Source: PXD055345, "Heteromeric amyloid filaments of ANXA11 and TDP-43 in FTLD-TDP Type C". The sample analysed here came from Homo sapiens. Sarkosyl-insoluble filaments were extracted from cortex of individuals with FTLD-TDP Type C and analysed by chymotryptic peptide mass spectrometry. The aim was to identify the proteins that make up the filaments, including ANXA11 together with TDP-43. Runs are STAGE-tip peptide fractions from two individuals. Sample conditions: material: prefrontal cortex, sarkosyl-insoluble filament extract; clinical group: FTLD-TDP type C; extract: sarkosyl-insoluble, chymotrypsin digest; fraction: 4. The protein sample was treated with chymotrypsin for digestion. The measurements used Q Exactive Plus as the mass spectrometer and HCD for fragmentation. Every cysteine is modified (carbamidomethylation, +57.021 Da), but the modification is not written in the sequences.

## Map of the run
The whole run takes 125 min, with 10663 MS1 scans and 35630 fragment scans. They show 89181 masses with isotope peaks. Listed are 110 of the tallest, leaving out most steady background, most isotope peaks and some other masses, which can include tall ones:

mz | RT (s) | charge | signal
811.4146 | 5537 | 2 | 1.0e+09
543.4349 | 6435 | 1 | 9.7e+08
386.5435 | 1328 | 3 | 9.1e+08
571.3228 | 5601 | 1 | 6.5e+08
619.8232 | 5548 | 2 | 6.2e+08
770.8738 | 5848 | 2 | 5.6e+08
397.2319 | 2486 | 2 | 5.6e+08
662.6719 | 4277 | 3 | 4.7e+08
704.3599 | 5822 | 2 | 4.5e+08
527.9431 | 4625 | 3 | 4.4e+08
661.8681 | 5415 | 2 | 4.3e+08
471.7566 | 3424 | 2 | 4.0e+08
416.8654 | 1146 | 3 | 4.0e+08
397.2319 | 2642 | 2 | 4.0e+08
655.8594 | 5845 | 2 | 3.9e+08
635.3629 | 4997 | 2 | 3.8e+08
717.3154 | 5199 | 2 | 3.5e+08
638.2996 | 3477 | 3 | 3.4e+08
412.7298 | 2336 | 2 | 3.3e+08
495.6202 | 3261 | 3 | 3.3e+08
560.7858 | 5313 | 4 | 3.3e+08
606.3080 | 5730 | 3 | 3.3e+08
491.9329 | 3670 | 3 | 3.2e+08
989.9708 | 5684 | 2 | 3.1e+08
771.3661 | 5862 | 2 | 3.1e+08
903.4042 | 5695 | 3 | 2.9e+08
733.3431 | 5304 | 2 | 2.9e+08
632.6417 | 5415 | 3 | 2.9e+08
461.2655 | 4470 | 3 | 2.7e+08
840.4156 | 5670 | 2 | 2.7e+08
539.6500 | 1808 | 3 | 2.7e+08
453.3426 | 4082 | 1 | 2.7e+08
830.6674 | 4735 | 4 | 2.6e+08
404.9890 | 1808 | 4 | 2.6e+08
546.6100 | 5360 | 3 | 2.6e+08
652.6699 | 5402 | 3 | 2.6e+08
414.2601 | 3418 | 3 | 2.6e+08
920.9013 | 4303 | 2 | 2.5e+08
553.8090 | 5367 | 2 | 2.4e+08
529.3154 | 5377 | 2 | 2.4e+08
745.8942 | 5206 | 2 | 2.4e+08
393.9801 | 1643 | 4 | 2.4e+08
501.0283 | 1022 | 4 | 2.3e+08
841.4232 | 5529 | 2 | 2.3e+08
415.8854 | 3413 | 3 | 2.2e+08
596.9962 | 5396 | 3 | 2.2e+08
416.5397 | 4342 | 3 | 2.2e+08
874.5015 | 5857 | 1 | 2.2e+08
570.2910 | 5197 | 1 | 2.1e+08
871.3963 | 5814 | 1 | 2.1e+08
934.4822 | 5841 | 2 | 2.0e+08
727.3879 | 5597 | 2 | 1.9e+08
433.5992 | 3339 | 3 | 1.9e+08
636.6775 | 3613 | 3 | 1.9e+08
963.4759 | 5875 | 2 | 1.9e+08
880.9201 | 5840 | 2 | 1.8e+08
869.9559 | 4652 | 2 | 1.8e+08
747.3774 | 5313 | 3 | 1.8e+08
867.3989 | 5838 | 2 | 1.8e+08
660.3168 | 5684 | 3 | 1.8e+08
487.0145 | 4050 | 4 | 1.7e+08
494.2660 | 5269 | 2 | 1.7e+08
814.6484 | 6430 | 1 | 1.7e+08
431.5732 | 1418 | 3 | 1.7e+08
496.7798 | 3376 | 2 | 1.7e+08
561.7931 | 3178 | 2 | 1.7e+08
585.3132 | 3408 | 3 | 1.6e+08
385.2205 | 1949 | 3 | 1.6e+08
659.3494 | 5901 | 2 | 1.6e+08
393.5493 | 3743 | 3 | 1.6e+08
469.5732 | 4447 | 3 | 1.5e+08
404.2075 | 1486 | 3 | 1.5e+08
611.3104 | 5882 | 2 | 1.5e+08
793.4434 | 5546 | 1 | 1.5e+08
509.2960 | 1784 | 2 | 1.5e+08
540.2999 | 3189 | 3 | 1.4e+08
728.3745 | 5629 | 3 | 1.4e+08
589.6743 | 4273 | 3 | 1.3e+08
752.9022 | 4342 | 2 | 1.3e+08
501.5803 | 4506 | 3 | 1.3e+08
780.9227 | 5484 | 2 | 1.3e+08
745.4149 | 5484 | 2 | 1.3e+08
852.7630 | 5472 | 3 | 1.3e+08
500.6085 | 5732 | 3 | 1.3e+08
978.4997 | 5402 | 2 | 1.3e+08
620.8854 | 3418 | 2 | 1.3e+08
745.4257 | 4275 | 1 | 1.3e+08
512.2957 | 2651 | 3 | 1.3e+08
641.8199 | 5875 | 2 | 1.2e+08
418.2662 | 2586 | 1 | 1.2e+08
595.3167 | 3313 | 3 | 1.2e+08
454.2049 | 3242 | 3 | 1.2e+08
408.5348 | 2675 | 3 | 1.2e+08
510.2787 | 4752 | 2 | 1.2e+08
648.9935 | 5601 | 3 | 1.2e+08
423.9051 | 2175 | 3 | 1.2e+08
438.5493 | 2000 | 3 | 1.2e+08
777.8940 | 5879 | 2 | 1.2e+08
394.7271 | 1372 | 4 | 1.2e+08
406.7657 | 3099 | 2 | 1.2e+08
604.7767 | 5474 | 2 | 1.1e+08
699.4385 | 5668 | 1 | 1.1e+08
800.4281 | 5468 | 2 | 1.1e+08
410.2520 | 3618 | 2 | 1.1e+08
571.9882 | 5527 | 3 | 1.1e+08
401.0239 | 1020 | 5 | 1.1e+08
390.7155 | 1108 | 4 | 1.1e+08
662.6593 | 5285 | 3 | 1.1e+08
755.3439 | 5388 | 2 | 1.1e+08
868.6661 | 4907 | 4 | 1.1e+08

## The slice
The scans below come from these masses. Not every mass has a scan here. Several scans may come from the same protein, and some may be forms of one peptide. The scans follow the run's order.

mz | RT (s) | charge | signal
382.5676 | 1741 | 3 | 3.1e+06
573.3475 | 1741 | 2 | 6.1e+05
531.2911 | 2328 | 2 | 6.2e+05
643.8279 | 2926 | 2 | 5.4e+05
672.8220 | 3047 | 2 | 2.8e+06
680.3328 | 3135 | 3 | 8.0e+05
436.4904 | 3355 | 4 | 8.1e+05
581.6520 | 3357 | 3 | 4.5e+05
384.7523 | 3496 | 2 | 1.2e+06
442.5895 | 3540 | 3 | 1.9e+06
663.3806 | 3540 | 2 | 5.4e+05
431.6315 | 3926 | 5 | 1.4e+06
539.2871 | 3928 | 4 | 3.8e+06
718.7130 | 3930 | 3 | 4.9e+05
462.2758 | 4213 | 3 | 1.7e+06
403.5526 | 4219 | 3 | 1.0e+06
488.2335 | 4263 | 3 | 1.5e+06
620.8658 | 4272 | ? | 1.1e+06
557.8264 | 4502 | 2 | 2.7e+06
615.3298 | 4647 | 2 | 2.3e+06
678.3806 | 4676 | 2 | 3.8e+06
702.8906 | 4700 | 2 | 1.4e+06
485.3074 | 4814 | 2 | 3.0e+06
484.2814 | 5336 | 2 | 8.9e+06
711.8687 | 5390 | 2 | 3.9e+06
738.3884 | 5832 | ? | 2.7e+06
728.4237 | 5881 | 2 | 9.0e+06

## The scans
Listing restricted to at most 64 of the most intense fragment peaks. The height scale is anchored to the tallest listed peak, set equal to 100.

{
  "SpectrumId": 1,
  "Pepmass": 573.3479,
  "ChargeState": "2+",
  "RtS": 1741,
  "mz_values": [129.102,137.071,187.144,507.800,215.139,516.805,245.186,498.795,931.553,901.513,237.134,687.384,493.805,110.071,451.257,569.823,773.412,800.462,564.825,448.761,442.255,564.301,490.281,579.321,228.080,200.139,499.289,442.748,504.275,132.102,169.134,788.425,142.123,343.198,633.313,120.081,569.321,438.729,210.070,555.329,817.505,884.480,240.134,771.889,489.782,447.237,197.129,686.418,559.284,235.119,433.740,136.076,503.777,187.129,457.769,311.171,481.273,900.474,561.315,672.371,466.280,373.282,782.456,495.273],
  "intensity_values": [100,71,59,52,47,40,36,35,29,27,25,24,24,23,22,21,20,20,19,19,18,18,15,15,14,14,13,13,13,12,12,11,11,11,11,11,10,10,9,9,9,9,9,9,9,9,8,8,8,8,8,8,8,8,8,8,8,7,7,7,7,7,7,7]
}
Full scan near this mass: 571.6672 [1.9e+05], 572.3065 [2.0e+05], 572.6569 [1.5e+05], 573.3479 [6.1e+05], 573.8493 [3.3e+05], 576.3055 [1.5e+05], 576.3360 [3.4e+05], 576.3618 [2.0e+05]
Fragment matches: 132.102 [y1 +L], 245.186 [y2 +L], 373.282 [y3 +K], 817.505 [y7], 931.553 [y8 +N], 466.280 [y8++], 516.805 [y9++ +T], 215.139 [b2 +LT], 672.371 [b6], 773.412 [b7 +T], 901.513 [b8 +K], 451.257 [b8++], 507.800 [b9++ +L], 457.769 [y8-NH3++], 197.129 [b2-H2O], 311.171 [b3-H2O], 884.480 [b8-NH3], 442.255 [b8-H2O++], 442.748 [b8-NH3++], 498.795 [b9-H2O++], 499.289 [b9-NH3++], 187.144 [a2], 564.825 [precursor-NH3++]
Plausible peptides:
1. LTNSKQTKLL | secure, 99%
Protein: AP-3 complex subunit beta-2 (AP3B2, Q13367) (or a close relative)

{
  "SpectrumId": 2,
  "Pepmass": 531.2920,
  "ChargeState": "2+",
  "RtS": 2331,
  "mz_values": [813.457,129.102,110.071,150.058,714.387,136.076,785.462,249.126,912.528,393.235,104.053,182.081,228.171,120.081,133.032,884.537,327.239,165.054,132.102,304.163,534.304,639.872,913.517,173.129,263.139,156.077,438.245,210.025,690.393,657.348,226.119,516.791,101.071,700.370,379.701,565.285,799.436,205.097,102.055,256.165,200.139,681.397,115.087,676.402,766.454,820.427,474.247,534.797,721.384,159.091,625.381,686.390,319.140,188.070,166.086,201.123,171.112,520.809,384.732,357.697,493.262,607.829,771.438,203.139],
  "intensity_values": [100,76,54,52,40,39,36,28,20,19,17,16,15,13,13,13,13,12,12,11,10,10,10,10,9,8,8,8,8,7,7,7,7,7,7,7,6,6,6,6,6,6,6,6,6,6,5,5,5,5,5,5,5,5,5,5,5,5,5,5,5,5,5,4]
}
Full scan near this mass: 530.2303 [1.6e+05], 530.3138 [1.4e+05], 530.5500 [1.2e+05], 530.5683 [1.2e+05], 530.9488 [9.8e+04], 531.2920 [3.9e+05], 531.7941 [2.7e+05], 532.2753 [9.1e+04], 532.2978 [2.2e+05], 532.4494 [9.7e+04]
Fragment matches: 150.058 [y1 +M], 249.126 [y2 +V], 820.427 [y8], 714.387 [b7], 357.697 [b7++], 813.457 [b8 +V], 912.528 [b9 +V], 686.390 [a7], 785.462 [a8], 101.071 [imm. Q], 104.053 [imm. M]
Plausible peptides:
1. LQSRSAAVVM | favoured, 80%
Protein: AP-3 complex subunit beta-2 (AP3B2, Q13367), if the peptide is right

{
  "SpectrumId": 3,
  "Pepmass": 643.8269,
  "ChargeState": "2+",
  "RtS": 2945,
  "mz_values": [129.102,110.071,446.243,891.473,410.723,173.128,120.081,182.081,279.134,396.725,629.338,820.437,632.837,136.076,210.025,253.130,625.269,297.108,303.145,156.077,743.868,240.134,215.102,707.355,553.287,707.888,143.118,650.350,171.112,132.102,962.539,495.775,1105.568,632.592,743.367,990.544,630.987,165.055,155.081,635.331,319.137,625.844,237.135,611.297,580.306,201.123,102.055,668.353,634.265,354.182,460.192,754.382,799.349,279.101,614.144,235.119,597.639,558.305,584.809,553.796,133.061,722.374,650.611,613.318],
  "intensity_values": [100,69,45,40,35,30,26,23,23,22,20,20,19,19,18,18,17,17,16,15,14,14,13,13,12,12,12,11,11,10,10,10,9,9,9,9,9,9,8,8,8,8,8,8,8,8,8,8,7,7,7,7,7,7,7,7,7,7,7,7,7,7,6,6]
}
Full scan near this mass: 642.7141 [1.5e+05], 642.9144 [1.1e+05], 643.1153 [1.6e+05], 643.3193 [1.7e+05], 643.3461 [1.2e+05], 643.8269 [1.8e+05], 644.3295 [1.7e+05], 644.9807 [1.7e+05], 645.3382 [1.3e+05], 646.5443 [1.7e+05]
Fragment matches: 182.081 [y1 +Y], 297.108 [y2 +D], 580.306 [y5 +LAV], 707.355 [b7], 354.182 [b7++], 820.437 [b8 +L], 410.723 [b8++], 891.473 [b9 +A], 446.243 [b9++], 990.544 [b10 +V], 495.775 [b10++], 1105.568 [b11 +D], 553.287 [b11++], 279.101 [y2-H2O], 102.055 [imm. E], 110.071 [imm. H], 136.076 [imm. Y]
Plausible peptides:
1. HRVAGEGLAVDY | probable, 90%
Protein: AP-3 complex subunit beta-2 (AP3B2, Q13367)

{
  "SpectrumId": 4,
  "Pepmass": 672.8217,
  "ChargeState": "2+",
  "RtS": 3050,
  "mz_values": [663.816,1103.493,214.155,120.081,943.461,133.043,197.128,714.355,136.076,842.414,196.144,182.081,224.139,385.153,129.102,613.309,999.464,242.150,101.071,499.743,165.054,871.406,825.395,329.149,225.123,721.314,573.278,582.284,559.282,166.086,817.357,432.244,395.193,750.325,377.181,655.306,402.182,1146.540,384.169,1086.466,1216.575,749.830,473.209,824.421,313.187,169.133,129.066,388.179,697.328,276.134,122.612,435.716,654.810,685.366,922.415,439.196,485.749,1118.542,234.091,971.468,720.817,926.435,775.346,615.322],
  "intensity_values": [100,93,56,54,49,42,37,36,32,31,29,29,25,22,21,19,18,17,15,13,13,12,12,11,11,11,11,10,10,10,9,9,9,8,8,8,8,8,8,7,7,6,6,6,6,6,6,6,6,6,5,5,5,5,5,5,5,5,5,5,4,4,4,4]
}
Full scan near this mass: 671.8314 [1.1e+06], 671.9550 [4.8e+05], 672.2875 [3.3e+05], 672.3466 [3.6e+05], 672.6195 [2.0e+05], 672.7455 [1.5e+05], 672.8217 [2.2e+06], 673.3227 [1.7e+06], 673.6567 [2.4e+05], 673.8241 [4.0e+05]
Fragment matches: 182.081 [y1 +Y], 329.149 [y2 +F], 613.309 [y4 +RQ], 714.355 [y5 +T], 842.414 [y6 +Q], 943.461 [y7 +T], 1103.493 [y8 +C], 1216.575 [y9 +L], 242.150 [b2 +QL], 402.182 [b3 +C], 582.284 [b9++], 439.196 [y3-H2O], 697.328 [y5-NH3], 825.395 [y6-NH3], 926.435 [y7-NH3], 1086.466 [y8-NH3], 224.139 [b2-H2O], 225.123 [b2-NH3], 384.169 [b3-H2O], 385.153 [b3-NH3], 871.406 [b7-NH3], 435.716 [b7-H2O++], 999.464 [b8-NH3], 499.743 [b8-H2O++], 1146.540 [b9-NH3], 573.278 [b9-H2O++], 101.071 [a1], 214.155 [a2], 663.816 [precursor-H2O++], 276.134 [internal-QF], 120.081 [imm. F], 133.043 [imm. C(cam)], 136.076 [imm. Y]
Plausible peptides:
1. QLCTQTRQFY | secure, 99%
Protein: AP-3 complex subunit beta-2 (AP3B2, Q13367)

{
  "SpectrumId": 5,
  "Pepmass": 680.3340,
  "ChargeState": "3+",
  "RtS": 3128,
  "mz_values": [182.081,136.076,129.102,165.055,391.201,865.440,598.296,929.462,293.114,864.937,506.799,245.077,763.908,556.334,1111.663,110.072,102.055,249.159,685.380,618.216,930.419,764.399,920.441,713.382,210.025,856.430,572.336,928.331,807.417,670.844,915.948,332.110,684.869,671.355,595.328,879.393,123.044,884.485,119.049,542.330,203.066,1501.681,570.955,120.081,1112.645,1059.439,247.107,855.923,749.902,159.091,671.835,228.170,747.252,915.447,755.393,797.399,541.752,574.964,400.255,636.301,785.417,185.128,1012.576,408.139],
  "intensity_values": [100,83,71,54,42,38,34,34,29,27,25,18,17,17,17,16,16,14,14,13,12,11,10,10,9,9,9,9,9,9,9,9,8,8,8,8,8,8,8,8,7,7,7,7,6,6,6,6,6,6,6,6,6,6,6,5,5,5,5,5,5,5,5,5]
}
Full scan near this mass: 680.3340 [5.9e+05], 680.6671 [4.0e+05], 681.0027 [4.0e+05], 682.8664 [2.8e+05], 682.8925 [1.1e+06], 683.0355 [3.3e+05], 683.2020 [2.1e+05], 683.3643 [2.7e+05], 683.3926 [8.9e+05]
Fragment matches: 182.081 [y1 +Y], 928.331 [y8], 228.170 [b2 +KV], 400.255 [b4 +TA], 572.336 [b6 +TA], 1012.576 [b10], 506.799 [b10++], 1111.663 [b11 +V], 556.334 [b11++], 684.869 [b13++ +PC], 713.382 [b14++ +G], 763.908 [b15++ +T], 807.417 [b16++ +S], 864.937 [b17++ +D], 929.462 [b18++ +E], 293.114 [y2-H2O], 408.139 [y3-H2O], 755.393 [b15-NH3++], 855.923 [b17-H2O++], 856.430 [b17-NH3++], 920.441 [b18-H2O++], 203.066 [internal-SD], 245.077 [internal-DE], 332.110 [internal-SDE], 618.216 [internal-PCGTSD], 102.055 [imm. E], 136.076 [imm. Y], 865.440 [b17++ 13C]
Plausible peptides:
1. KVTATANLGRVPCGTSDEY | secure, 99%
Protein: AP-3 complex subunit beta-2 (AP3B2, Q13367)

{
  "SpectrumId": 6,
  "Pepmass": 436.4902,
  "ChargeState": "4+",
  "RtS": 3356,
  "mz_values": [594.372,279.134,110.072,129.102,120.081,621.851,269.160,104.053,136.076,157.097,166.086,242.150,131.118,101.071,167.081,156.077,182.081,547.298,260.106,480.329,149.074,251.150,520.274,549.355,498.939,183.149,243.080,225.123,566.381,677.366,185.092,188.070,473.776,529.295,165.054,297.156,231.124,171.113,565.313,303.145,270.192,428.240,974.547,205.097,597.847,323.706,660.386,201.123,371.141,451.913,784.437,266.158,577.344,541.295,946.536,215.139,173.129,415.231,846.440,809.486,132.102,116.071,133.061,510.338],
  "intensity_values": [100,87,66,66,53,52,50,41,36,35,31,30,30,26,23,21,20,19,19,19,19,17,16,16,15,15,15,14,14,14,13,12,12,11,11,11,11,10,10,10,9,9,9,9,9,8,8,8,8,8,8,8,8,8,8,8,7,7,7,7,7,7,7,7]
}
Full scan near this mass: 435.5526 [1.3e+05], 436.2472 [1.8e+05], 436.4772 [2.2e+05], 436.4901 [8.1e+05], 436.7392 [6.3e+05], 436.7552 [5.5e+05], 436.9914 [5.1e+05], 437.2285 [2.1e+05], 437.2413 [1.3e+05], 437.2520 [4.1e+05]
Fragment matches: 132.102 [y1 +L], 269.160 [y2 +H], 510.338 [y4 +IK], 809.486 [y7 +GEI], 946.536 [y8 +H], 473.776 [y8++], 621.851 [y11++ +PAQ], 242.150 [b2 +LQ], 251.150 [y2-H2O], 529.295 [y9-NH3++], 677.366 [y12-NH3++], 225.123 [b2-NH3], 297.156 [internal-QPA], 101.071 [imm. Q], 104.053 [imm. M], 110.072 [imm. H]
Plausible peptides:
1. LQMQPAQHGEIIKHL | secure, 99%
Protein: AP-3 complex subunit beta-2 (AP3B2, Q13367)

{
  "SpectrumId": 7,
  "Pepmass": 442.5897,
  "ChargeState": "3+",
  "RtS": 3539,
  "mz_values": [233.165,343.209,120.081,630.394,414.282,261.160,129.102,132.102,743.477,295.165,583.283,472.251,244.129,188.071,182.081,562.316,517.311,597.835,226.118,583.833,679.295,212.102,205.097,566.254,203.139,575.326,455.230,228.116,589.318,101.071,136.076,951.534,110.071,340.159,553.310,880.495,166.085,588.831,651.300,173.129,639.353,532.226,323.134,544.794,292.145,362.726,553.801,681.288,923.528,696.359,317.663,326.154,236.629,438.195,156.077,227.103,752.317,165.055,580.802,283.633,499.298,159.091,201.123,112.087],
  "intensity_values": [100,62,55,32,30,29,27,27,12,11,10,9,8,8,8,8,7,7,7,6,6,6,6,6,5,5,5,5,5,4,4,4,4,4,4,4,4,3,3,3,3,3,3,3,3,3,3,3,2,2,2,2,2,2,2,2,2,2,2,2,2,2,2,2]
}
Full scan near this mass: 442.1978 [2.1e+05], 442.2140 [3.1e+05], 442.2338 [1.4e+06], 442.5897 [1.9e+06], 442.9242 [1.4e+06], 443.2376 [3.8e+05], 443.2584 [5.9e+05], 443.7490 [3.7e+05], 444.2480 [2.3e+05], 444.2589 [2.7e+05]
Fragment matches: 132.102 [y1 +L], 203.139 [y2 +A], 517.311 [y5 +RAS], 630.394 [y6 +I], 743.477 [y7 +L], 244.129 [b2 +KD], 455.230 [b4 +PN], 228.116 [b4++], 583.283 [b5 +Q], 292.145 [b5++], 696.359 [b6 +L], 562.316 [b10++], 597.835 [b11++ +A], 499.298 [y5-H2O], 226.118 [b2-H2O], 227.103 [b2-NH3], 438.195 [b4-NH3], 566.254 [b5-NH3], 283.633 [b5-NH3++], 553.310 [b10-H2O++], 553.801 [b10-NH3++], 588.831 [b11-H2O++], 589.318 [b11-NH3++], 340.159 [internal-PNQ], 101.071 [imm. Q], 112.087 [imm. R-NH3]
Plausible peptides:
1. KDPNQLIRASAL | secure, 99%
Protein: AP-3 complex subunit beta-2 (AP3B2, Q13367) (or a close relative)

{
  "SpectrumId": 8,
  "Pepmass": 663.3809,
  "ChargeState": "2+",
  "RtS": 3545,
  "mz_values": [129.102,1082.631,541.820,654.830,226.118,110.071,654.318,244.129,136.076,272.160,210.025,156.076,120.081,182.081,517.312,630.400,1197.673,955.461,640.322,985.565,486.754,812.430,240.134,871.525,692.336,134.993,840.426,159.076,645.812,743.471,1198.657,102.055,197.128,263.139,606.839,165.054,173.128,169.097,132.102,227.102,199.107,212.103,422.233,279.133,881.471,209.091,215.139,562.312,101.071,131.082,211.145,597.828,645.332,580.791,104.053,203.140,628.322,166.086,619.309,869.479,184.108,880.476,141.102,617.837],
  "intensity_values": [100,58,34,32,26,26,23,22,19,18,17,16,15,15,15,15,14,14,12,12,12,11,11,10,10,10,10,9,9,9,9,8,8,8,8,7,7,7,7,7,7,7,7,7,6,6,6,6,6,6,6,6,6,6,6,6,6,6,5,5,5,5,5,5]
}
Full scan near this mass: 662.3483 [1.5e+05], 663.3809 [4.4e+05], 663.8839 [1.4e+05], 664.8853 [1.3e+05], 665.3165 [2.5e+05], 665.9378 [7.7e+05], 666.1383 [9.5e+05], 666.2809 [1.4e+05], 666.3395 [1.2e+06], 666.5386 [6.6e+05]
Same neutral mass as scan 7, in a different charge state and at about the same time. The peaks in common include that scan's b2, b10++, b11++, y1, y2, y5, y6 and y7.
Fragment matches: 132.102 [y1 +L], 203.140 [y2 +A], 517.312 [y5 +RAS], 630.400 [y6 +I], 743.471 [y7 +L], 871.525 [y8 +Q], 985.565 [y9 +N], 1082.631 [y10 +P], 541.820 [y10++], 1197.673 [y11 +D], 244.129 [b2 +KD], 562.312 [b10++], 597.828 [b11++ +A], 272.160 [y3-H2O], 226.118 [b2-H2O], 227.102 [b2-NH3], 101.071 [imm. Q]
Plausible peptides:
1. KDPNQLIRASAL | secure, 99%
Protein: AP-3 complex subunit beta-2 (AP3B2, Q13367) (or a close relative)

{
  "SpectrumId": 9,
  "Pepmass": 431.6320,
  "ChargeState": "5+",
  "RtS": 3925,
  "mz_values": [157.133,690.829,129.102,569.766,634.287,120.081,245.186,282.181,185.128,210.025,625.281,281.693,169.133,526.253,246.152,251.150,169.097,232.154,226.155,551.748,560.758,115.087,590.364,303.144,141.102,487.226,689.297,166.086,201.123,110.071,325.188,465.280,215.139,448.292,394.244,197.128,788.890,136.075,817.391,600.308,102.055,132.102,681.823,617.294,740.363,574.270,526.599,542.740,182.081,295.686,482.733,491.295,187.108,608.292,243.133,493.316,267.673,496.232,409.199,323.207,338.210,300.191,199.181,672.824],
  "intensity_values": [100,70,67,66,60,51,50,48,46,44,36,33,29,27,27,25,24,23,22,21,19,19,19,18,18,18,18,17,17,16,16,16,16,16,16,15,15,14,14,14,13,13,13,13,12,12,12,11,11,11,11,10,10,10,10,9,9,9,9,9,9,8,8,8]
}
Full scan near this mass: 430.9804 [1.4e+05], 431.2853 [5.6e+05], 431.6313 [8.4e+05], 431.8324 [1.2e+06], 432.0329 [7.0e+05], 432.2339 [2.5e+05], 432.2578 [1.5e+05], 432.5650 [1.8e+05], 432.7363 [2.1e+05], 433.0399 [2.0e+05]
Fragment matches: 166.086 [y1 +F], 303.144 [y2 +H], 574.270 [y4 +RD], 689.297 [y5 +D], 817.391 [y6 +K], 409.199 [y6++], 482.733 [y7++ +F], 526.253 [y8++ +S], 569.766 [y9++ +S], 634.287 [y10++ +E], 690.829 [y11++ +L], 740.363 [y12++ +V], 788.890 [y13++ +P], 185.128 [b2 +LA], 282.181 [b3 +P], 338.210 [b7++], 560.758 [y9-H2O++], 625.281 [y10-H2O++], 681.823 [y11-H2O++], 197.128 [b4-NH3++], 157.133 [a2], 141.102 [internal-AP-CO], 169.097 [internal-AP], 215.139 [internal-LE-CO], 226.155 [internal-PK], 243.133 [internal-LE], 323.207 [internal-PKP], 394.244 [internal-APKP], 491.295 [internal-PKPAP], 590.364 [internal-PKPAPV], 102.055 [imm. E], 110.071 [imm. H], 120.081 [imm. F]
Plausible peptides:
1. LAPKPAPVLESSFKDRDHF | secure, 99%
Protein: AP-3 complex subunit beta-2 (AP3B2, Q13367)

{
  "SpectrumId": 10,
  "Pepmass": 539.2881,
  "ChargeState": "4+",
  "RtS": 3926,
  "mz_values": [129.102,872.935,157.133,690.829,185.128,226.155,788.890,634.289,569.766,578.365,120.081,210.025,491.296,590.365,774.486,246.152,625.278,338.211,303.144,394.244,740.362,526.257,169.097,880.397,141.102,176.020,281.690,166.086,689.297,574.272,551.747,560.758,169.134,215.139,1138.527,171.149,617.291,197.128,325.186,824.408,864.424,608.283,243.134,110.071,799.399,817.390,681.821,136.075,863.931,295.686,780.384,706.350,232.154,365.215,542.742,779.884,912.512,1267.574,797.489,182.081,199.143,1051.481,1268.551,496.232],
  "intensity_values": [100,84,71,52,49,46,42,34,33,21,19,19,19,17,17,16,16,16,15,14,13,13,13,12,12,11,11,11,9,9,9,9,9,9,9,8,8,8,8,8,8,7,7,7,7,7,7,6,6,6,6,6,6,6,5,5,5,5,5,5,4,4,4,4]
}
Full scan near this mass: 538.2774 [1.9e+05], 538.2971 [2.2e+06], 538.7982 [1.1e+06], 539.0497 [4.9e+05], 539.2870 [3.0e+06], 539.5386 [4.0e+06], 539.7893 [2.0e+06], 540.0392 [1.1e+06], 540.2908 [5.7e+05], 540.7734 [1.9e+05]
The same neutral mass as scan 9, at another charge and at about the same time. The peaks in common include scan 9's y4, y5, y6, y9++, y10++, y11++, y12++ and y13++.
Fragment matches: 166.086 [y1 +F], 303.144 [y2 +H], 574.272 [y4 +RD], 689.297 [y5 +D], 817.390 [y6 +K], 1138.527 [y9 +SSF], 569.766 [y9++], 1267.574 [y10 +E], 634.289 [y10++], 690.829 [y11++ +L], 740.362 [y12++ +V], 788.890 [y13++ +P], 824.408 [y14++ +A], 872.935 [y15++ +P], 185.128 [b2 +LA], 578.365 [b6], 338.211 [b7++ +P], 774.486 [b8 +V], 560.758 [y9-H2O++], 625.278 [y10-H2O++], 681.821 [y11-H2O++], 779.884 [y13-H2O++], 780.384 [y13-NH3++], 863.931 [y15-H2O++], 864.424 [y15-NH3++], 197.128 [b4-NH3++], 157.133 [a2], 141.102 [internal-AP-CO], 169.097 [internal-AP], 215.139 [internal-LE-CO], 226.155 [internal-PK], 243.134 [internal-LE], 365.215 [internal-PAPV], 394.244 [internal-APKP], 491.296 [internal-PKPAP], 590.365 [internal-PKPAPV], 110.071 [imm. H], 120.081 [imm. F]
Plausible peptides:
1. LAPKPAPVLESSFKDRDHF | secure, 99%
Protein: AP-3 complex subunit beta-2 (AP3B2, Q13367)

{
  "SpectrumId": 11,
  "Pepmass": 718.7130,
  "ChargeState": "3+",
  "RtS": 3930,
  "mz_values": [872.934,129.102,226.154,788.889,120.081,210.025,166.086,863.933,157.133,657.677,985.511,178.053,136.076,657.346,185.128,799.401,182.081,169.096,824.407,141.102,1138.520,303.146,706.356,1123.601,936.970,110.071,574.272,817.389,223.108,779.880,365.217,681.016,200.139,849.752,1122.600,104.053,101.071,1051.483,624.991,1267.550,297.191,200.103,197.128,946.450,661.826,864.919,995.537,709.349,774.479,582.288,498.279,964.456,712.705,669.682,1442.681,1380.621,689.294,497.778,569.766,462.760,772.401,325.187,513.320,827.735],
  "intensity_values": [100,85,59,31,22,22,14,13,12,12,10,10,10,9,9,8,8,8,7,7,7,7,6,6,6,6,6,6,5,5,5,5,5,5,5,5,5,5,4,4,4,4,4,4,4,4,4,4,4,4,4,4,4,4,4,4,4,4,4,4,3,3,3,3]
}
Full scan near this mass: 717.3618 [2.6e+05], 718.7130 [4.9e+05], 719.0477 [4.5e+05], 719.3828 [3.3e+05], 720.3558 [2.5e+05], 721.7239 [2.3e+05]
Same neutral mass as scan 10, at another charge and at about the same time. The peaks in common include scan 10's y5, y6, y9, y9++, y10, y13++, y14++ and y15++.
Fragment matches: 166.086 [y1 +F], 303.146 [y2 +H], 574.272 [y4 +RD], 689.294 [y5 +D], 817.389 [y6 +K], 964.456 [y7 +F], 1051.483 [y8 +S], 1138.520 [y9 +S], 569.766 [y9++], 1267.550 [y10 +E], 788.889 [y13++ +PVL], 824.407 [y14++ +A], 872.934 [y15++ +P], 936.970 [y16++ +K], 624.991 [y16+++], 985.511 [y17++ +P], 681.016 [y18+++ +A], 185.128 [b2 +LA], 774.479 [b8], 946.450 [y7-H2O], 779.880 [y13-H2O++], 863.933 [y15-H2O++], 197.128 [b4-NH3++], 157.133 [a2], 712.705 [precursor-H2O+++], 141.102 [internal-AP-CO], 169.096 [internal-AP], 226.154 [internal-PK], 297.191 [internal-APK], 365.217 [internal-PAPV], 110.071 [imm. H], 120.081 [imm. F]
Plausible peptides:
1. LAPKPAPVLESSFKDRDHF | secure, 99%
Protein: AP-3 complex subunit beta-2 (AP3B2, Q13367)

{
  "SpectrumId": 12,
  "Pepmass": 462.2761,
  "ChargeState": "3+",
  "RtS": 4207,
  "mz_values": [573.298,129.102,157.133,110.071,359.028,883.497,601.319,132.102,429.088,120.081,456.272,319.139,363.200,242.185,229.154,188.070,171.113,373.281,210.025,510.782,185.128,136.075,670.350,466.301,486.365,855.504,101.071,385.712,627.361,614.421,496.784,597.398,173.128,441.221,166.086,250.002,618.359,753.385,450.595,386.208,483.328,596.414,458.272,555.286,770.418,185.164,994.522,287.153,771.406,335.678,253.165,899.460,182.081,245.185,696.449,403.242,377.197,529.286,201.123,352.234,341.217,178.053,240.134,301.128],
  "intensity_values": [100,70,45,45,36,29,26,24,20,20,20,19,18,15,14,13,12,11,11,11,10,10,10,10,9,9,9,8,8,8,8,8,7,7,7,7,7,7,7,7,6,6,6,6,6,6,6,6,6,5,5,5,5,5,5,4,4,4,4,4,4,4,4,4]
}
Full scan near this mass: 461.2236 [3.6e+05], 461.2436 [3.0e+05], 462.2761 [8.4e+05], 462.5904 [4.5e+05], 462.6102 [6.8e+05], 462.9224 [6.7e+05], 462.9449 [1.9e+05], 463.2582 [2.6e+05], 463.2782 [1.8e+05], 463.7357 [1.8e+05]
Fragment matches: 132.102 [y1 +L], 245.185 [y2 +I], 373.281 [y3 +K], 486.365 [y4 +I], 614.421 [y5 +Q], 458.272 [b4], 573.298 [b5 +D], 287.153 [b5++], 670.350 [b6 +P], 335.678 [b6++], 771.406 [b7 +T], 386.208 [b7++], 899.460 [b8 +Q], 627.361 [b11++ +IKI], 597.398 [y5-NH3], 253.165 [b2-NH3], 555.286 [b5-H2O], 753.385 [b7-H2O], 377.197 [b7-H2O++], 441.221 [b8-H2O++], 994.522 [b9-H2O], 618.359 [b11-H2O++], 456.272 [precursor-H2O+++], 483.328 [internal-QIKI], 101.071 [imm. Q]
Plausible peptides:
1. IRSTDPTQIKIL | secure, 99%
Protein: AP-3 complex subunit beta-2 (AP3B2, Q13367)

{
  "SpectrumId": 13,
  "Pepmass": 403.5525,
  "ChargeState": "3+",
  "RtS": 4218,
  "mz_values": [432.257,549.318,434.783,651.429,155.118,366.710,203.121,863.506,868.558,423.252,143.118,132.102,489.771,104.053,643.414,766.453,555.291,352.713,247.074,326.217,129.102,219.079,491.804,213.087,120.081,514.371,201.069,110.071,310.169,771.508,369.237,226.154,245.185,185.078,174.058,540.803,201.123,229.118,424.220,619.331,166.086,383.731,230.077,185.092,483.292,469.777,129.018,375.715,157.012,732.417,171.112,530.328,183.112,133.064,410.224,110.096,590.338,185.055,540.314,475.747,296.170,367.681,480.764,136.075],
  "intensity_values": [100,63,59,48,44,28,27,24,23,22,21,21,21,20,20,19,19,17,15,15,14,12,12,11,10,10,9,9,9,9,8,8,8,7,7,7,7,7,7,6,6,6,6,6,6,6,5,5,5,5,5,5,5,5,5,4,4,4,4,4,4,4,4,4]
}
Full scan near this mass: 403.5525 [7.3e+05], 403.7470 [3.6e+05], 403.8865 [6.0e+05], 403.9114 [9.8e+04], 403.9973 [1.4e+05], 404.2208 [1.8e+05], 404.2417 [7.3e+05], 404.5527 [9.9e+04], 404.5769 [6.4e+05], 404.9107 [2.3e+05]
Fragment matches: 132.102 [y1 +L], 245.185 [y2 +L], 514.371 [y4 +RL], 651.429 [y5 +H], 326.217 [y5++], 766.453 [y6 +D], 383.731 [y6++], 863.506 [y7 +P], 432.257 [y7++], 489.771 [y8++ +D], 555.291 [y9++ +M], 423.252 [y7-H2O++], 480.764 [y8-H2O++], 203.121 [a2], 185.092 [internal-DP-CO], 213.087 [internal-DP], 219.079 [internal-MD-CO], 247.074 [internal-MD], 619.331 [internal-PDHRL], 732.417 [internal-PDHRLL], 104.053 [imm. M], 110.071 [imm. H]
Plausible peptides:
1. VMDPDHRLLL | secure, 99%
Protein: AP-3 complex subunit beta-2 (AP3B2, Q13367)

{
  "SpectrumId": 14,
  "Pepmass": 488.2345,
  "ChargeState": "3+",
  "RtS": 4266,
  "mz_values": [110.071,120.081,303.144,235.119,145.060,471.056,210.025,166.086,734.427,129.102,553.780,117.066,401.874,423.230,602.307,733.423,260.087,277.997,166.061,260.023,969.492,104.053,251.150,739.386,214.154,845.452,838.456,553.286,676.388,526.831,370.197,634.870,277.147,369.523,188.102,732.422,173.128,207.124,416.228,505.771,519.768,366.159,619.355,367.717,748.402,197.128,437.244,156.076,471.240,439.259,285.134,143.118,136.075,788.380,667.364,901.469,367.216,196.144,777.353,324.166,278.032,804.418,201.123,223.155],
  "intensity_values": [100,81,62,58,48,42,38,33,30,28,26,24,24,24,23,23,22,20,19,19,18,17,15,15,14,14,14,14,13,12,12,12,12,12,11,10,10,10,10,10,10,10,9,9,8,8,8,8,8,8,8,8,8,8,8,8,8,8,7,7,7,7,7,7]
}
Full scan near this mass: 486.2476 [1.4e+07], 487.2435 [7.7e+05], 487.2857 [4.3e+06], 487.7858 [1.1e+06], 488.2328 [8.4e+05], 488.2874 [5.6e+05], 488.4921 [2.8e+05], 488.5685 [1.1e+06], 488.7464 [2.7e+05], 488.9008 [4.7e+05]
Fragment matches: 166.086 [y1 +F], 303.144 [y2 +H], 416.228 [y3 +I], 553.286 [y4 +H], 277.147 [y4++], 739.386 [y6 +SV], 370.197 [y6++], 838.456 [y7 +V], 969.492 [y8 +M], 553.780 [y9++ +H], 602.307 [y10++ +P], 401.874 [y10+++], 145.060 [b2 +SG], 260.087 [b3 +D], 285.134 [y2-H2O], 117.066 [a2], 207.124 [internal-PH-CO], 223.155 [internal-HI-CO], 235.119 [internal-PH], 251.150 [internal-HI], 324.166 [internal-SVH], 366.159 [internal-PHM], 104.053 [imm. M], 110.071 [imm. H], 120.081 [imm. F]
Plausible peptides:
1. SGDPHMVSVHIHF | secure, 99%
Protein: AP-3 complex subunit beta-2 (AP3B2, Q13367)

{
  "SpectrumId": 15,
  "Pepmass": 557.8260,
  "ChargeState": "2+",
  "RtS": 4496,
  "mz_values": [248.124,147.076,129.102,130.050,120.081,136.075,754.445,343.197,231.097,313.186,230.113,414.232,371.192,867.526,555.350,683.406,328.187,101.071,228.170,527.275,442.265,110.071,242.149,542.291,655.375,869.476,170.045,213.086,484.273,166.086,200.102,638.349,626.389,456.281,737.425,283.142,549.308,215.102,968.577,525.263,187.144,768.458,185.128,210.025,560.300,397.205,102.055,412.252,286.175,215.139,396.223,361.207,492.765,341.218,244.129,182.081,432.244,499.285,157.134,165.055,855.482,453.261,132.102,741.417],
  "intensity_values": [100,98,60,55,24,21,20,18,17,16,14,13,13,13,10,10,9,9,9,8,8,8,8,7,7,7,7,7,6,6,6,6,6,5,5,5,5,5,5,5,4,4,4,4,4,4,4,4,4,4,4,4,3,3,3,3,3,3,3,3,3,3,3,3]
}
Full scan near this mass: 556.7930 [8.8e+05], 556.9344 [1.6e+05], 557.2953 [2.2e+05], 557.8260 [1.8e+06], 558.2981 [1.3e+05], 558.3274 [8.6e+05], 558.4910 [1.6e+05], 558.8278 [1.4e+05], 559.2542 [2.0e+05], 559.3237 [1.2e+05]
Fragment matches: 147.076 [y1 +Q], 248.124 [y2 +T], 361.207 [y3 +L], 432.244 [y4 +A], 560.300 [y5 +Q], 228.170 [b2 +VK], 343.197 [b3 +D], 442.265 [b4 +V], 555.350 [b5 +I], 683.406 [b6 +Q], 754.445 [b7 +A], 867.526 [b8 +L], 968.577 [b9 +T], 130.050 [y1-NH3], 230.113 [y2-H2O], 231.097 [y2-NH3], 414.232 [y4-H2O], 542.291 [y5-H2O], 655.375 [y6-H2O], 869.476 [y8-H2O], 499.285 [y9-H2O++], 549.308 [precursor-NH3++], 157.134 [internal-AL-CO], 185.128 [internal-AL], 187.144 [internal-LT-CO], 200.102 [internal-QA], 215.102 [internal-DV], 215.139 [internal-LT], 242.149 [internal-IQ], 244.129 [internal-KD], 286.175 [internal-ALT], 313.186 [internal-IQA], 328.187 [internal-DVI], 341.218 [internal-VIQ], 412.252 [internal-VIQA], 456.281 [internal-KDVI], 101.071 [imm. Q]
Plausible peptides:
1. VKDVIQALTQ | secure, 99%
Protein: AP-3 complex subunit beta-2 (AP3B2, Q13367)

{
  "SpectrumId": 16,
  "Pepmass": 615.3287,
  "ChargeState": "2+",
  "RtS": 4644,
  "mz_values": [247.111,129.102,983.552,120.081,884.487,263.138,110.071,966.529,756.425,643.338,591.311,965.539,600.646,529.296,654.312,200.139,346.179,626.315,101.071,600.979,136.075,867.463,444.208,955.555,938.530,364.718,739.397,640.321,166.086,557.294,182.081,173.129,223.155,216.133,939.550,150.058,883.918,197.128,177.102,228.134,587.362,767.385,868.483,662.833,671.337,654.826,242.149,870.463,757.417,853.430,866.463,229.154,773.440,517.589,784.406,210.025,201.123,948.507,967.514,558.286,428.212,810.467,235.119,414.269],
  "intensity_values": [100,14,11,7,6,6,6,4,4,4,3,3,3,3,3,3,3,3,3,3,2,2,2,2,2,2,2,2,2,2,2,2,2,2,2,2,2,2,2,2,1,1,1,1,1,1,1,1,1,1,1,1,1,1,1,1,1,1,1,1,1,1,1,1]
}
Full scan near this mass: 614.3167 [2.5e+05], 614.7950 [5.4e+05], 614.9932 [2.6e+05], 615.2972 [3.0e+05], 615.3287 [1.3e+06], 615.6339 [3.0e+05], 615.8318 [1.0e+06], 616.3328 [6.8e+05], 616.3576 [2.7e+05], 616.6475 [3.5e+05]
Fragment matches: 150.058 [y1 +M], 247.111 [y2 +P], 346.179 [y3 +V], 200.139 [b2 +AK], 414.269 [b4 +LT], 529.296 [b5 +D], 643.338 [b6 +N], 756.425 [b7 +I], 884.487 [b8 +Q], 983.552 [b9 +V], 626.315 [b6-NH3], 739.397 [b7-NH3], 866.463 [b8-H2O], 867.463 [b8-NH3], 965.539 [b9-H2O], 966.529 [b9-NH3], 955.555 [a9], 197.128 [internal-VP], 228.134 [internal-NI], 242.149 [internal-IQ], 444.208 [internal-LTDN], 101.071 [imm. Q]
Plausible peptides:
1. AKLTDNIQVPM | secure, 99%
Protein: AP-3 complex subunit beta-2 (AP3B2, Q13367)

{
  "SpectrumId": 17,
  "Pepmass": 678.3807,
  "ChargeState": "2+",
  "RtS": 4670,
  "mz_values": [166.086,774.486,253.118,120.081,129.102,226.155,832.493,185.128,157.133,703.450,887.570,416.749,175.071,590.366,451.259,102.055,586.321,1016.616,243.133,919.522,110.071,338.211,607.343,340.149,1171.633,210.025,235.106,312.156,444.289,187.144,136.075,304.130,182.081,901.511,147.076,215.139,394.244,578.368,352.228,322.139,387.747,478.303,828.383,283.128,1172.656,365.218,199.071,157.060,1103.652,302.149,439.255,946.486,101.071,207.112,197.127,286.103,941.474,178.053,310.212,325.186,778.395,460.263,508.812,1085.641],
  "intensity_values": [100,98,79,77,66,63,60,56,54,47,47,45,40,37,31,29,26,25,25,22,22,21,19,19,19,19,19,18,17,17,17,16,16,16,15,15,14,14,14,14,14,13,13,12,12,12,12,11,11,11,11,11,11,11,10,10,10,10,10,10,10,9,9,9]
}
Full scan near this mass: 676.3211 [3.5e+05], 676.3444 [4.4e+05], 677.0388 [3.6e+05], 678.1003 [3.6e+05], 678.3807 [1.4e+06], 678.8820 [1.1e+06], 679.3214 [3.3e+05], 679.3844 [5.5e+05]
Compared with scan 11, this peptide measures about 798.37 Da lighter. Recurring here: scan 11's b2, b8 and y1. Shifted by that mass, divided by the ion's charge: scan 11's y8 to 253.118 (y2 here), y9 to 340.149 (y3 here), y17++ to 586.321 (y11++ here).
Fragment matches: 166.086 [y1 +F], 253.118 [y2 +S], 340.149 [y3 +S], 778.395 [y7], 946.486 [y9 +PA], 1171.633 [y11 +PK], 586.321 [y11++], 185.128 [b2 +LA], 578.368 [b6], 338.211 [b7++ +P], 774.486 [b8 +V], 387.747 [b8++], 887.570 [b9 +L], 444.289 [b9++], 1016.616 [b10 +E], 508.812 [b10++], 1103.652 [b11 +S], 235.106 [y2-H2O], 322.139 [y3-H2O], 1085.641 [b11-H2O], 1172.656 [b12-H2O], 157.133 [a2], 147.076 [internal-SS-CO], 157.060 [internal-SS-H2O], 175.071 [internal-SS], 197.127 [internal-PV], 215.139 [internal-LE-CO], 226.155 [internal-PK], 243.133 [internal-LE], 310.212 [internal-PVL], 365.218 [internal-PAPV], 394.244 [internal-APKP], 439.255 [internal-PVLE], 478.303 [internal-PAPVL], 590.366 [internal-PKPAPV], 607.343 [internal-PAPVLE], 102.055 [imm. E], 120.081 [imm. F]
Plausible peptides:
1. LAPKPAPVLESSF | secure, 99%
Protein: AP-3 complex subunit beta-2 (AP3B2, Q13367)

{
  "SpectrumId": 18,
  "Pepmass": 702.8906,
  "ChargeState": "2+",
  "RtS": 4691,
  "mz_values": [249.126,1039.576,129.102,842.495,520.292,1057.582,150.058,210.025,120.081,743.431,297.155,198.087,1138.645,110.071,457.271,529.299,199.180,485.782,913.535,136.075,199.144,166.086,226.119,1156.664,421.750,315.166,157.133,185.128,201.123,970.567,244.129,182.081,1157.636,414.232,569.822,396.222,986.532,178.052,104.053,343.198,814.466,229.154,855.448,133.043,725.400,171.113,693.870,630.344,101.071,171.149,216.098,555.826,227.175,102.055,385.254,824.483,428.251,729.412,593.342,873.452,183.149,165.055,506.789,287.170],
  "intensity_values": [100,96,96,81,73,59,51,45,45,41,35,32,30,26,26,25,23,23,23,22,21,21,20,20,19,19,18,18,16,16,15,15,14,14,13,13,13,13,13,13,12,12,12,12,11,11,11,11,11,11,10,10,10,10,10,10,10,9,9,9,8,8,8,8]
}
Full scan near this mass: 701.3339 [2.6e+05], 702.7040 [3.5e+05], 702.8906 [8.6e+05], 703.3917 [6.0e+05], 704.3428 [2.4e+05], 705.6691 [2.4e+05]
Fragment matches: 150.058 [y1 +M], 249.126 [y2 +V], 185.128 [b2 +LA], 428.251 [b4 +DK], 529.299 [b5 +T], 630.344 [b6 +T], 743.431 [b7 +L], 842.495 [b8 +V], 421.750 [b8++], 913.535 [b9 +A], 457.271 [b9++], 970.567 [b10 +G], 485.782 [b10++], 1057.582 [b11 +S], 1156.664 [b12 +V], 824.483 [b8-H2O], 1039.576 [b11-H2O], 520.292 [b11-H2O++], 1138.645 [b12-H2O], 569.822 [b12-H2O++], 157.133 [a2], 171.113 [internal-VA], 171.149 [internal-VV-CO], 198.087 [internal-AGS-H2O], 199.144 [internal-VV], 216.098 [internal-AGS], 244.129 [internal-DK], 315.166 [internal-ADK], 343.198 [internal-GSVV], 104.053 [imm. M]
Plausible peptides:
1. LADKTTLVAGSVVM | secure, 99%
Protein: AP-3 complex subunit beta-2 (AP3B2, Q13367)

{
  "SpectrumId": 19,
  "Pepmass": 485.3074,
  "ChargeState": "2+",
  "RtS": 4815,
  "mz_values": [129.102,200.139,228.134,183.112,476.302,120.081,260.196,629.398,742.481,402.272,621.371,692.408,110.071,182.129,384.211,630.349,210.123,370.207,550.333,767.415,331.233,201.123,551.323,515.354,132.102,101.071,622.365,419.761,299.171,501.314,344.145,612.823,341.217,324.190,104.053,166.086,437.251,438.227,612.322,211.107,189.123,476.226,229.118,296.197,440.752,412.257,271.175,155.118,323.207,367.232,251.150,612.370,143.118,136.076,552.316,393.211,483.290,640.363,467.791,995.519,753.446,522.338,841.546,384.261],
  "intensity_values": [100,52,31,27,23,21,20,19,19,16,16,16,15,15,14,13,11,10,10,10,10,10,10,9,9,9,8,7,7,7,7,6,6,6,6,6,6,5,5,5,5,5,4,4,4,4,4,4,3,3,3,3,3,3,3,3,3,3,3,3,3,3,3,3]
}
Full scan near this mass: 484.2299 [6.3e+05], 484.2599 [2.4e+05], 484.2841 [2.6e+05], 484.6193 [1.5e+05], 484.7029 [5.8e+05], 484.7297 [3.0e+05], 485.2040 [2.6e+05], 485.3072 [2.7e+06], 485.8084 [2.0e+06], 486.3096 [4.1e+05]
Fragment matches: 132.102 [y1 +L], 260.196 [y2 +K], 331.233 [y3 +A], 402.272 [y4 +A], 515.354 [y5 +L], 629.398 [y6 +N], 742.481 [y7 +I], 841.546 [y8 +V], 228.134 [b2 +QV], 341.217 [b3 +I], 419.761 [b8++], 384.261 [y4-H2O], 612.370 [y6-NH3], 210.123 [b2-H2O], 211.107 [b2-NH3], 323.207 [b3-H2O], 324.190 [b3-NH3], 437.251 [b4-H2O], 550.333 [b5-H2O], 551.323 [b5-NH3], 621.371 [b6-H2O], 692.408 [b7-H2O], 101.071 [a1], 200.139 [a2], 476.302 [precursor-H2O++], 271.175 [internal-AAK], 299.171 [internal-NLA], 370.207 [internal-NLAA], 412.257 [internal-INLA]
Plausible peptides:
1. QVINLAAKL | secure, 99%
Protein: AP-3 complex subunit beta-2 (AP3B2, Q13367)

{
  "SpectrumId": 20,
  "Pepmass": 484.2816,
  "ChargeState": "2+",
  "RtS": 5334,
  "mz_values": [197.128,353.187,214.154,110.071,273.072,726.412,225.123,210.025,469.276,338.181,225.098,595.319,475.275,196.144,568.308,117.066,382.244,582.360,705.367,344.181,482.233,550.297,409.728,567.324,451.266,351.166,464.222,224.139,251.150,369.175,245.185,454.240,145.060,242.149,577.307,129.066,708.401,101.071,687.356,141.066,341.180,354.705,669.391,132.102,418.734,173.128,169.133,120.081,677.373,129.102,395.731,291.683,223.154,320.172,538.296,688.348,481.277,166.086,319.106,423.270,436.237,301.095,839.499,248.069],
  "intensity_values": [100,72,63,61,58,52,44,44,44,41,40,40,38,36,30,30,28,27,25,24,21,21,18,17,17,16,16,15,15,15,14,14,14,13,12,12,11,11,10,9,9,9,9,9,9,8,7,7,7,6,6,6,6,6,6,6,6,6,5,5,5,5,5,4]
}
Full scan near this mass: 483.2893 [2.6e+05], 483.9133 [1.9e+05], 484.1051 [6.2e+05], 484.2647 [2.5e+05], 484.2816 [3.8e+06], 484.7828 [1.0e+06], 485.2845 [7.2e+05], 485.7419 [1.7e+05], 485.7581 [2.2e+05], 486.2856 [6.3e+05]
Fragment matches: 132.102 [y1 +L], 245.185 [y2 +L], 382.244 [y3 +H], 469.276 [y4 +S], 582.360 [y5 +L], 291.683 [y5++], 669.391 [y6 +S], 726.412 [y7 +G], 839.499 [y8 +L], 242.149 [b2 +QL], 418.734 [b8++], 451.266 [y4-H2O], 708.401 [y7-H2O], 354.705 [y7-H2O++], 224.139 [b2-H2O], 225.123 [b2-NH3], 369.175 [b4-NH3], 481.277 [b5-H2O], 568.308 [b6-H2O], 705.367 [b7-H2O], 353.187 [b7-H2O++], 409.728 [b8-H2O++], 101.071 [a1], 214.154 [a2], 475.275 [precursor-H2O++], 117.066 [internal-GS-CO], 145.060 [internal-GS], 223.154 [internal-HL-CO], 225.098 [internal-SH], 251.150 [internal-HL], 320.172 [internal-LSH-H2O], 338.181 [internal-LSH], 110.071 [imm. H]
Plausible peptides:
1. QLGSLSHLL | secure, 99%
Protein: AP-3 complex subunit beta-2 (AP3B2, Q13367)

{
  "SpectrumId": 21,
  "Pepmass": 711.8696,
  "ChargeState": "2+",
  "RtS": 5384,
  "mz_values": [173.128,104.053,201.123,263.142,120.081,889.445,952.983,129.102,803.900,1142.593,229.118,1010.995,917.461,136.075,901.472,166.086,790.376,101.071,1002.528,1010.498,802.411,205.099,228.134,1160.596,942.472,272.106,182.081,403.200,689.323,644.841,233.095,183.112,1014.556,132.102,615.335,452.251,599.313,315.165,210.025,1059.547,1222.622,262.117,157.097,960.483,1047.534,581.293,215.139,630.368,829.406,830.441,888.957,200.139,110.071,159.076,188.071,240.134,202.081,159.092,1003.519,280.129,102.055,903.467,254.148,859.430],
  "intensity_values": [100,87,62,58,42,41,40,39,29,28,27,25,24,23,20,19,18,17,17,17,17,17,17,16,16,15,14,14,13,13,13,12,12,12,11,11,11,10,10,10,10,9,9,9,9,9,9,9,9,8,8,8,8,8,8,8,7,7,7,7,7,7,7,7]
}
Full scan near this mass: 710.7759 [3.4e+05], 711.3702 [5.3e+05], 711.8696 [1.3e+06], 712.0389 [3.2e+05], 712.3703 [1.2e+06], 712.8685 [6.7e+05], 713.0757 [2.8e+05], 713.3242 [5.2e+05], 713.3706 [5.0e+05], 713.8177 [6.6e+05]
Fragment matches: 132.102 [y1 +L], 263.142 [y2 +M], 1222.622 [y11], 201.123 [b2 +TV], 315.165 [b3 +N], 790.376 [b7], 889.445 [b8 +V], 1002.528 [b9 +I], 1059.547 [b10 +G], 1160.596 [b11 +T], 403.200 [y4-H2O], 183.112 [b2-H2O], 1142.593 [b11-H2O], 173.128 [a2], 159.076 [internal-GT], 202.081 [internal-NS], 205.099 [internal-TM-CO], 233.095 [internal-TM], 102.055 [imm. E], 104.053 [imm. M]
Plausible peptides:
1. TVNSEKMVIGTML | secure, 99%
Protein: AP-3 complex subunit beta-2 (AP3B2, Q13367)

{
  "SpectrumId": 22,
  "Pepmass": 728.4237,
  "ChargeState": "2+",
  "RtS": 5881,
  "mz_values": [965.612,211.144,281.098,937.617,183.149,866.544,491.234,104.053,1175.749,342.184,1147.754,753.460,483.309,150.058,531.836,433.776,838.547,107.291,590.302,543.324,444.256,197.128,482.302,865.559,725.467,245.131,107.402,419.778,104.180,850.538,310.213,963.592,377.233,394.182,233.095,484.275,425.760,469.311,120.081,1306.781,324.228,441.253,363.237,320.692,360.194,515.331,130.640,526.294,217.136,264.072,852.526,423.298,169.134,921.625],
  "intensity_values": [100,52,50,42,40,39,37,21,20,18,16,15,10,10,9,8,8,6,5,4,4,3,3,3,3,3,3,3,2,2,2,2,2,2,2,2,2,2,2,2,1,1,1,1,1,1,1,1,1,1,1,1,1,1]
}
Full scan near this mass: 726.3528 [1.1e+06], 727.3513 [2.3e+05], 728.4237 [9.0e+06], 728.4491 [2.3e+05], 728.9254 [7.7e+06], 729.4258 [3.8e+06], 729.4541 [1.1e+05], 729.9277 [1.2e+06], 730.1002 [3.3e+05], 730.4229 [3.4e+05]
Fragment matches: 150.058 [y1 +M], 281.098 [y2 +M], 394.182 [y3 +I], 491.234 [y4 +P], 590.302 [y5 +V], 444.256 [b4], 543.324 [b5 +V], 320.692 [b6++ +P], 753.460 [b7 +I], 377.233 [b7++], 866.544 [b8 +I], 433.776 [b8++], 965.612 [b9 +V], 483.309 [b9++], 531.836 [b10++ +P], 1175.749 [b11 +I], 1306.781 [b12 +M], 526.294 [b5-NH3], 515.331 [a5], 725.467 [a7], 838.547 [a8], 937.617 [a9], 1147.754 [a11], 169.134 [internal-VP-CO], 183.149 [internal-PI-CO], 197.128 [internal-VP], 211.144 [internal-PI], 217.136 [internal-IM-CO], 245.131 [internal-IM], 310.213 [internal-VPI], 324.228 [internal-PII], 342.184 [internal-PIM], 423.298 [internal-VPII], 441.253 [internal-VPIM], 104.053 [imm. M]
Plausible peptides:
1. SSIRVPIIVPIMM | secure, 99%
Protein: AP-3 complex subunit beta-2 (AP3B2, Q13367) (or a close relative)

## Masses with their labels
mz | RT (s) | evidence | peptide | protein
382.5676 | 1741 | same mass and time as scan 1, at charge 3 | LTNSKQTKLL | AP3B2 (or a close relative)
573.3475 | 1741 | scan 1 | LTNSKQTKLL | AP3B2 (or a close relative)
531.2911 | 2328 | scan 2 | LQSRSAAVVM (uncertain) | AP3B2, if the peptide is right
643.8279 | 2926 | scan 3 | HRVAGEGLAVDY | AP3B2
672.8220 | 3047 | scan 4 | QLCTQTRQFY | AP3B2
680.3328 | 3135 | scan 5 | KVTATANLGRVPCGTSDEY | AP3B2
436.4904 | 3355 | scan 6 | LQMQPAQHGEIIKHL | AP3B2
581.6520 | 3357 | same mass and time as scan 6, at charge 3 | LQMQPAQHGEIIKHL | AP3B2
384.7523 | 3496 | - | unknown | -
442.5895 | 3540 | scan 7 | KDPNQLIRASAL | AP3B2 (or a close relative)
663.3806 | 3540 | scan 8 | KDPNQLIRASAL | AP3B2 (or a close relative)
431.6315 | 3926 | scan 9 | LAPKPAPVLESSFKDRDHF | AP3B2
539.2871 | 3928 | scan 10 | LAPKPAPVLESSFKDRDHF | AP3B2
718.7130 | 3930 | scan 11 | LAPKPAPVLESSFKDRDHF | AP3B2
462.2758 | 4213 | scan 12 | IRSTDPTQIKIL | AP3B2
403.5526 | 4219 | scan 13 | VMDPDHRLLL | AP3B2
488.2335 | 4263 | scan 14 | SGDPHMVSVHIHF | AP3B2
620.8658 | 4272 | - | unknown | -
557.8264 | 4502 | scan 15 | VKDVIQALTQ | AP3B2
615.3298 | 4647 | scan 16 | AKLTDNIQVPM | AP3B2
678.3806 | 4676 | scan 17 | LAPKPAPVLESSF | AP3B2
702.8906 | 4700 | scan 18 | LADKTTLVAGSVVM | AP3B2
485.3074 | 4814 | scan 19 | QVINLAAKL | AP3B2
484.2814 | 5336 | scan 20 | QLGSLSHLL | AP3B2
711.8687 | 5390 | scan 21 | TVNSEKMVIGTML | AP3B2
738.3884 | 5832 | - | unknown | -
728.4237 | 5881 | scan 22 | SSIRVPIIVPIMM | AP3B2 (or a close relative)

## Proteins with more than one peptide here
- Scans 1, 3, 4, 5, 6, 7, 8, 9, 10, 11, 12, 13, 14, 15, 16, 17, 18, 19, 20, 21 and 22: 18 peptides of AP-3 complex subunit beta-2 (AP3B2, Q13367). These scans cover residues 120-131, 135-147, 191-204, 297-306, 382-393, 474-499, 540-548, 550-559, 604-631, 864-875, 883-895, 952-961, 1014-1032 and 1060-1082 of its 1082 residues. 3 of the peptides could also come from a close relative. Scan 2 may belong here too.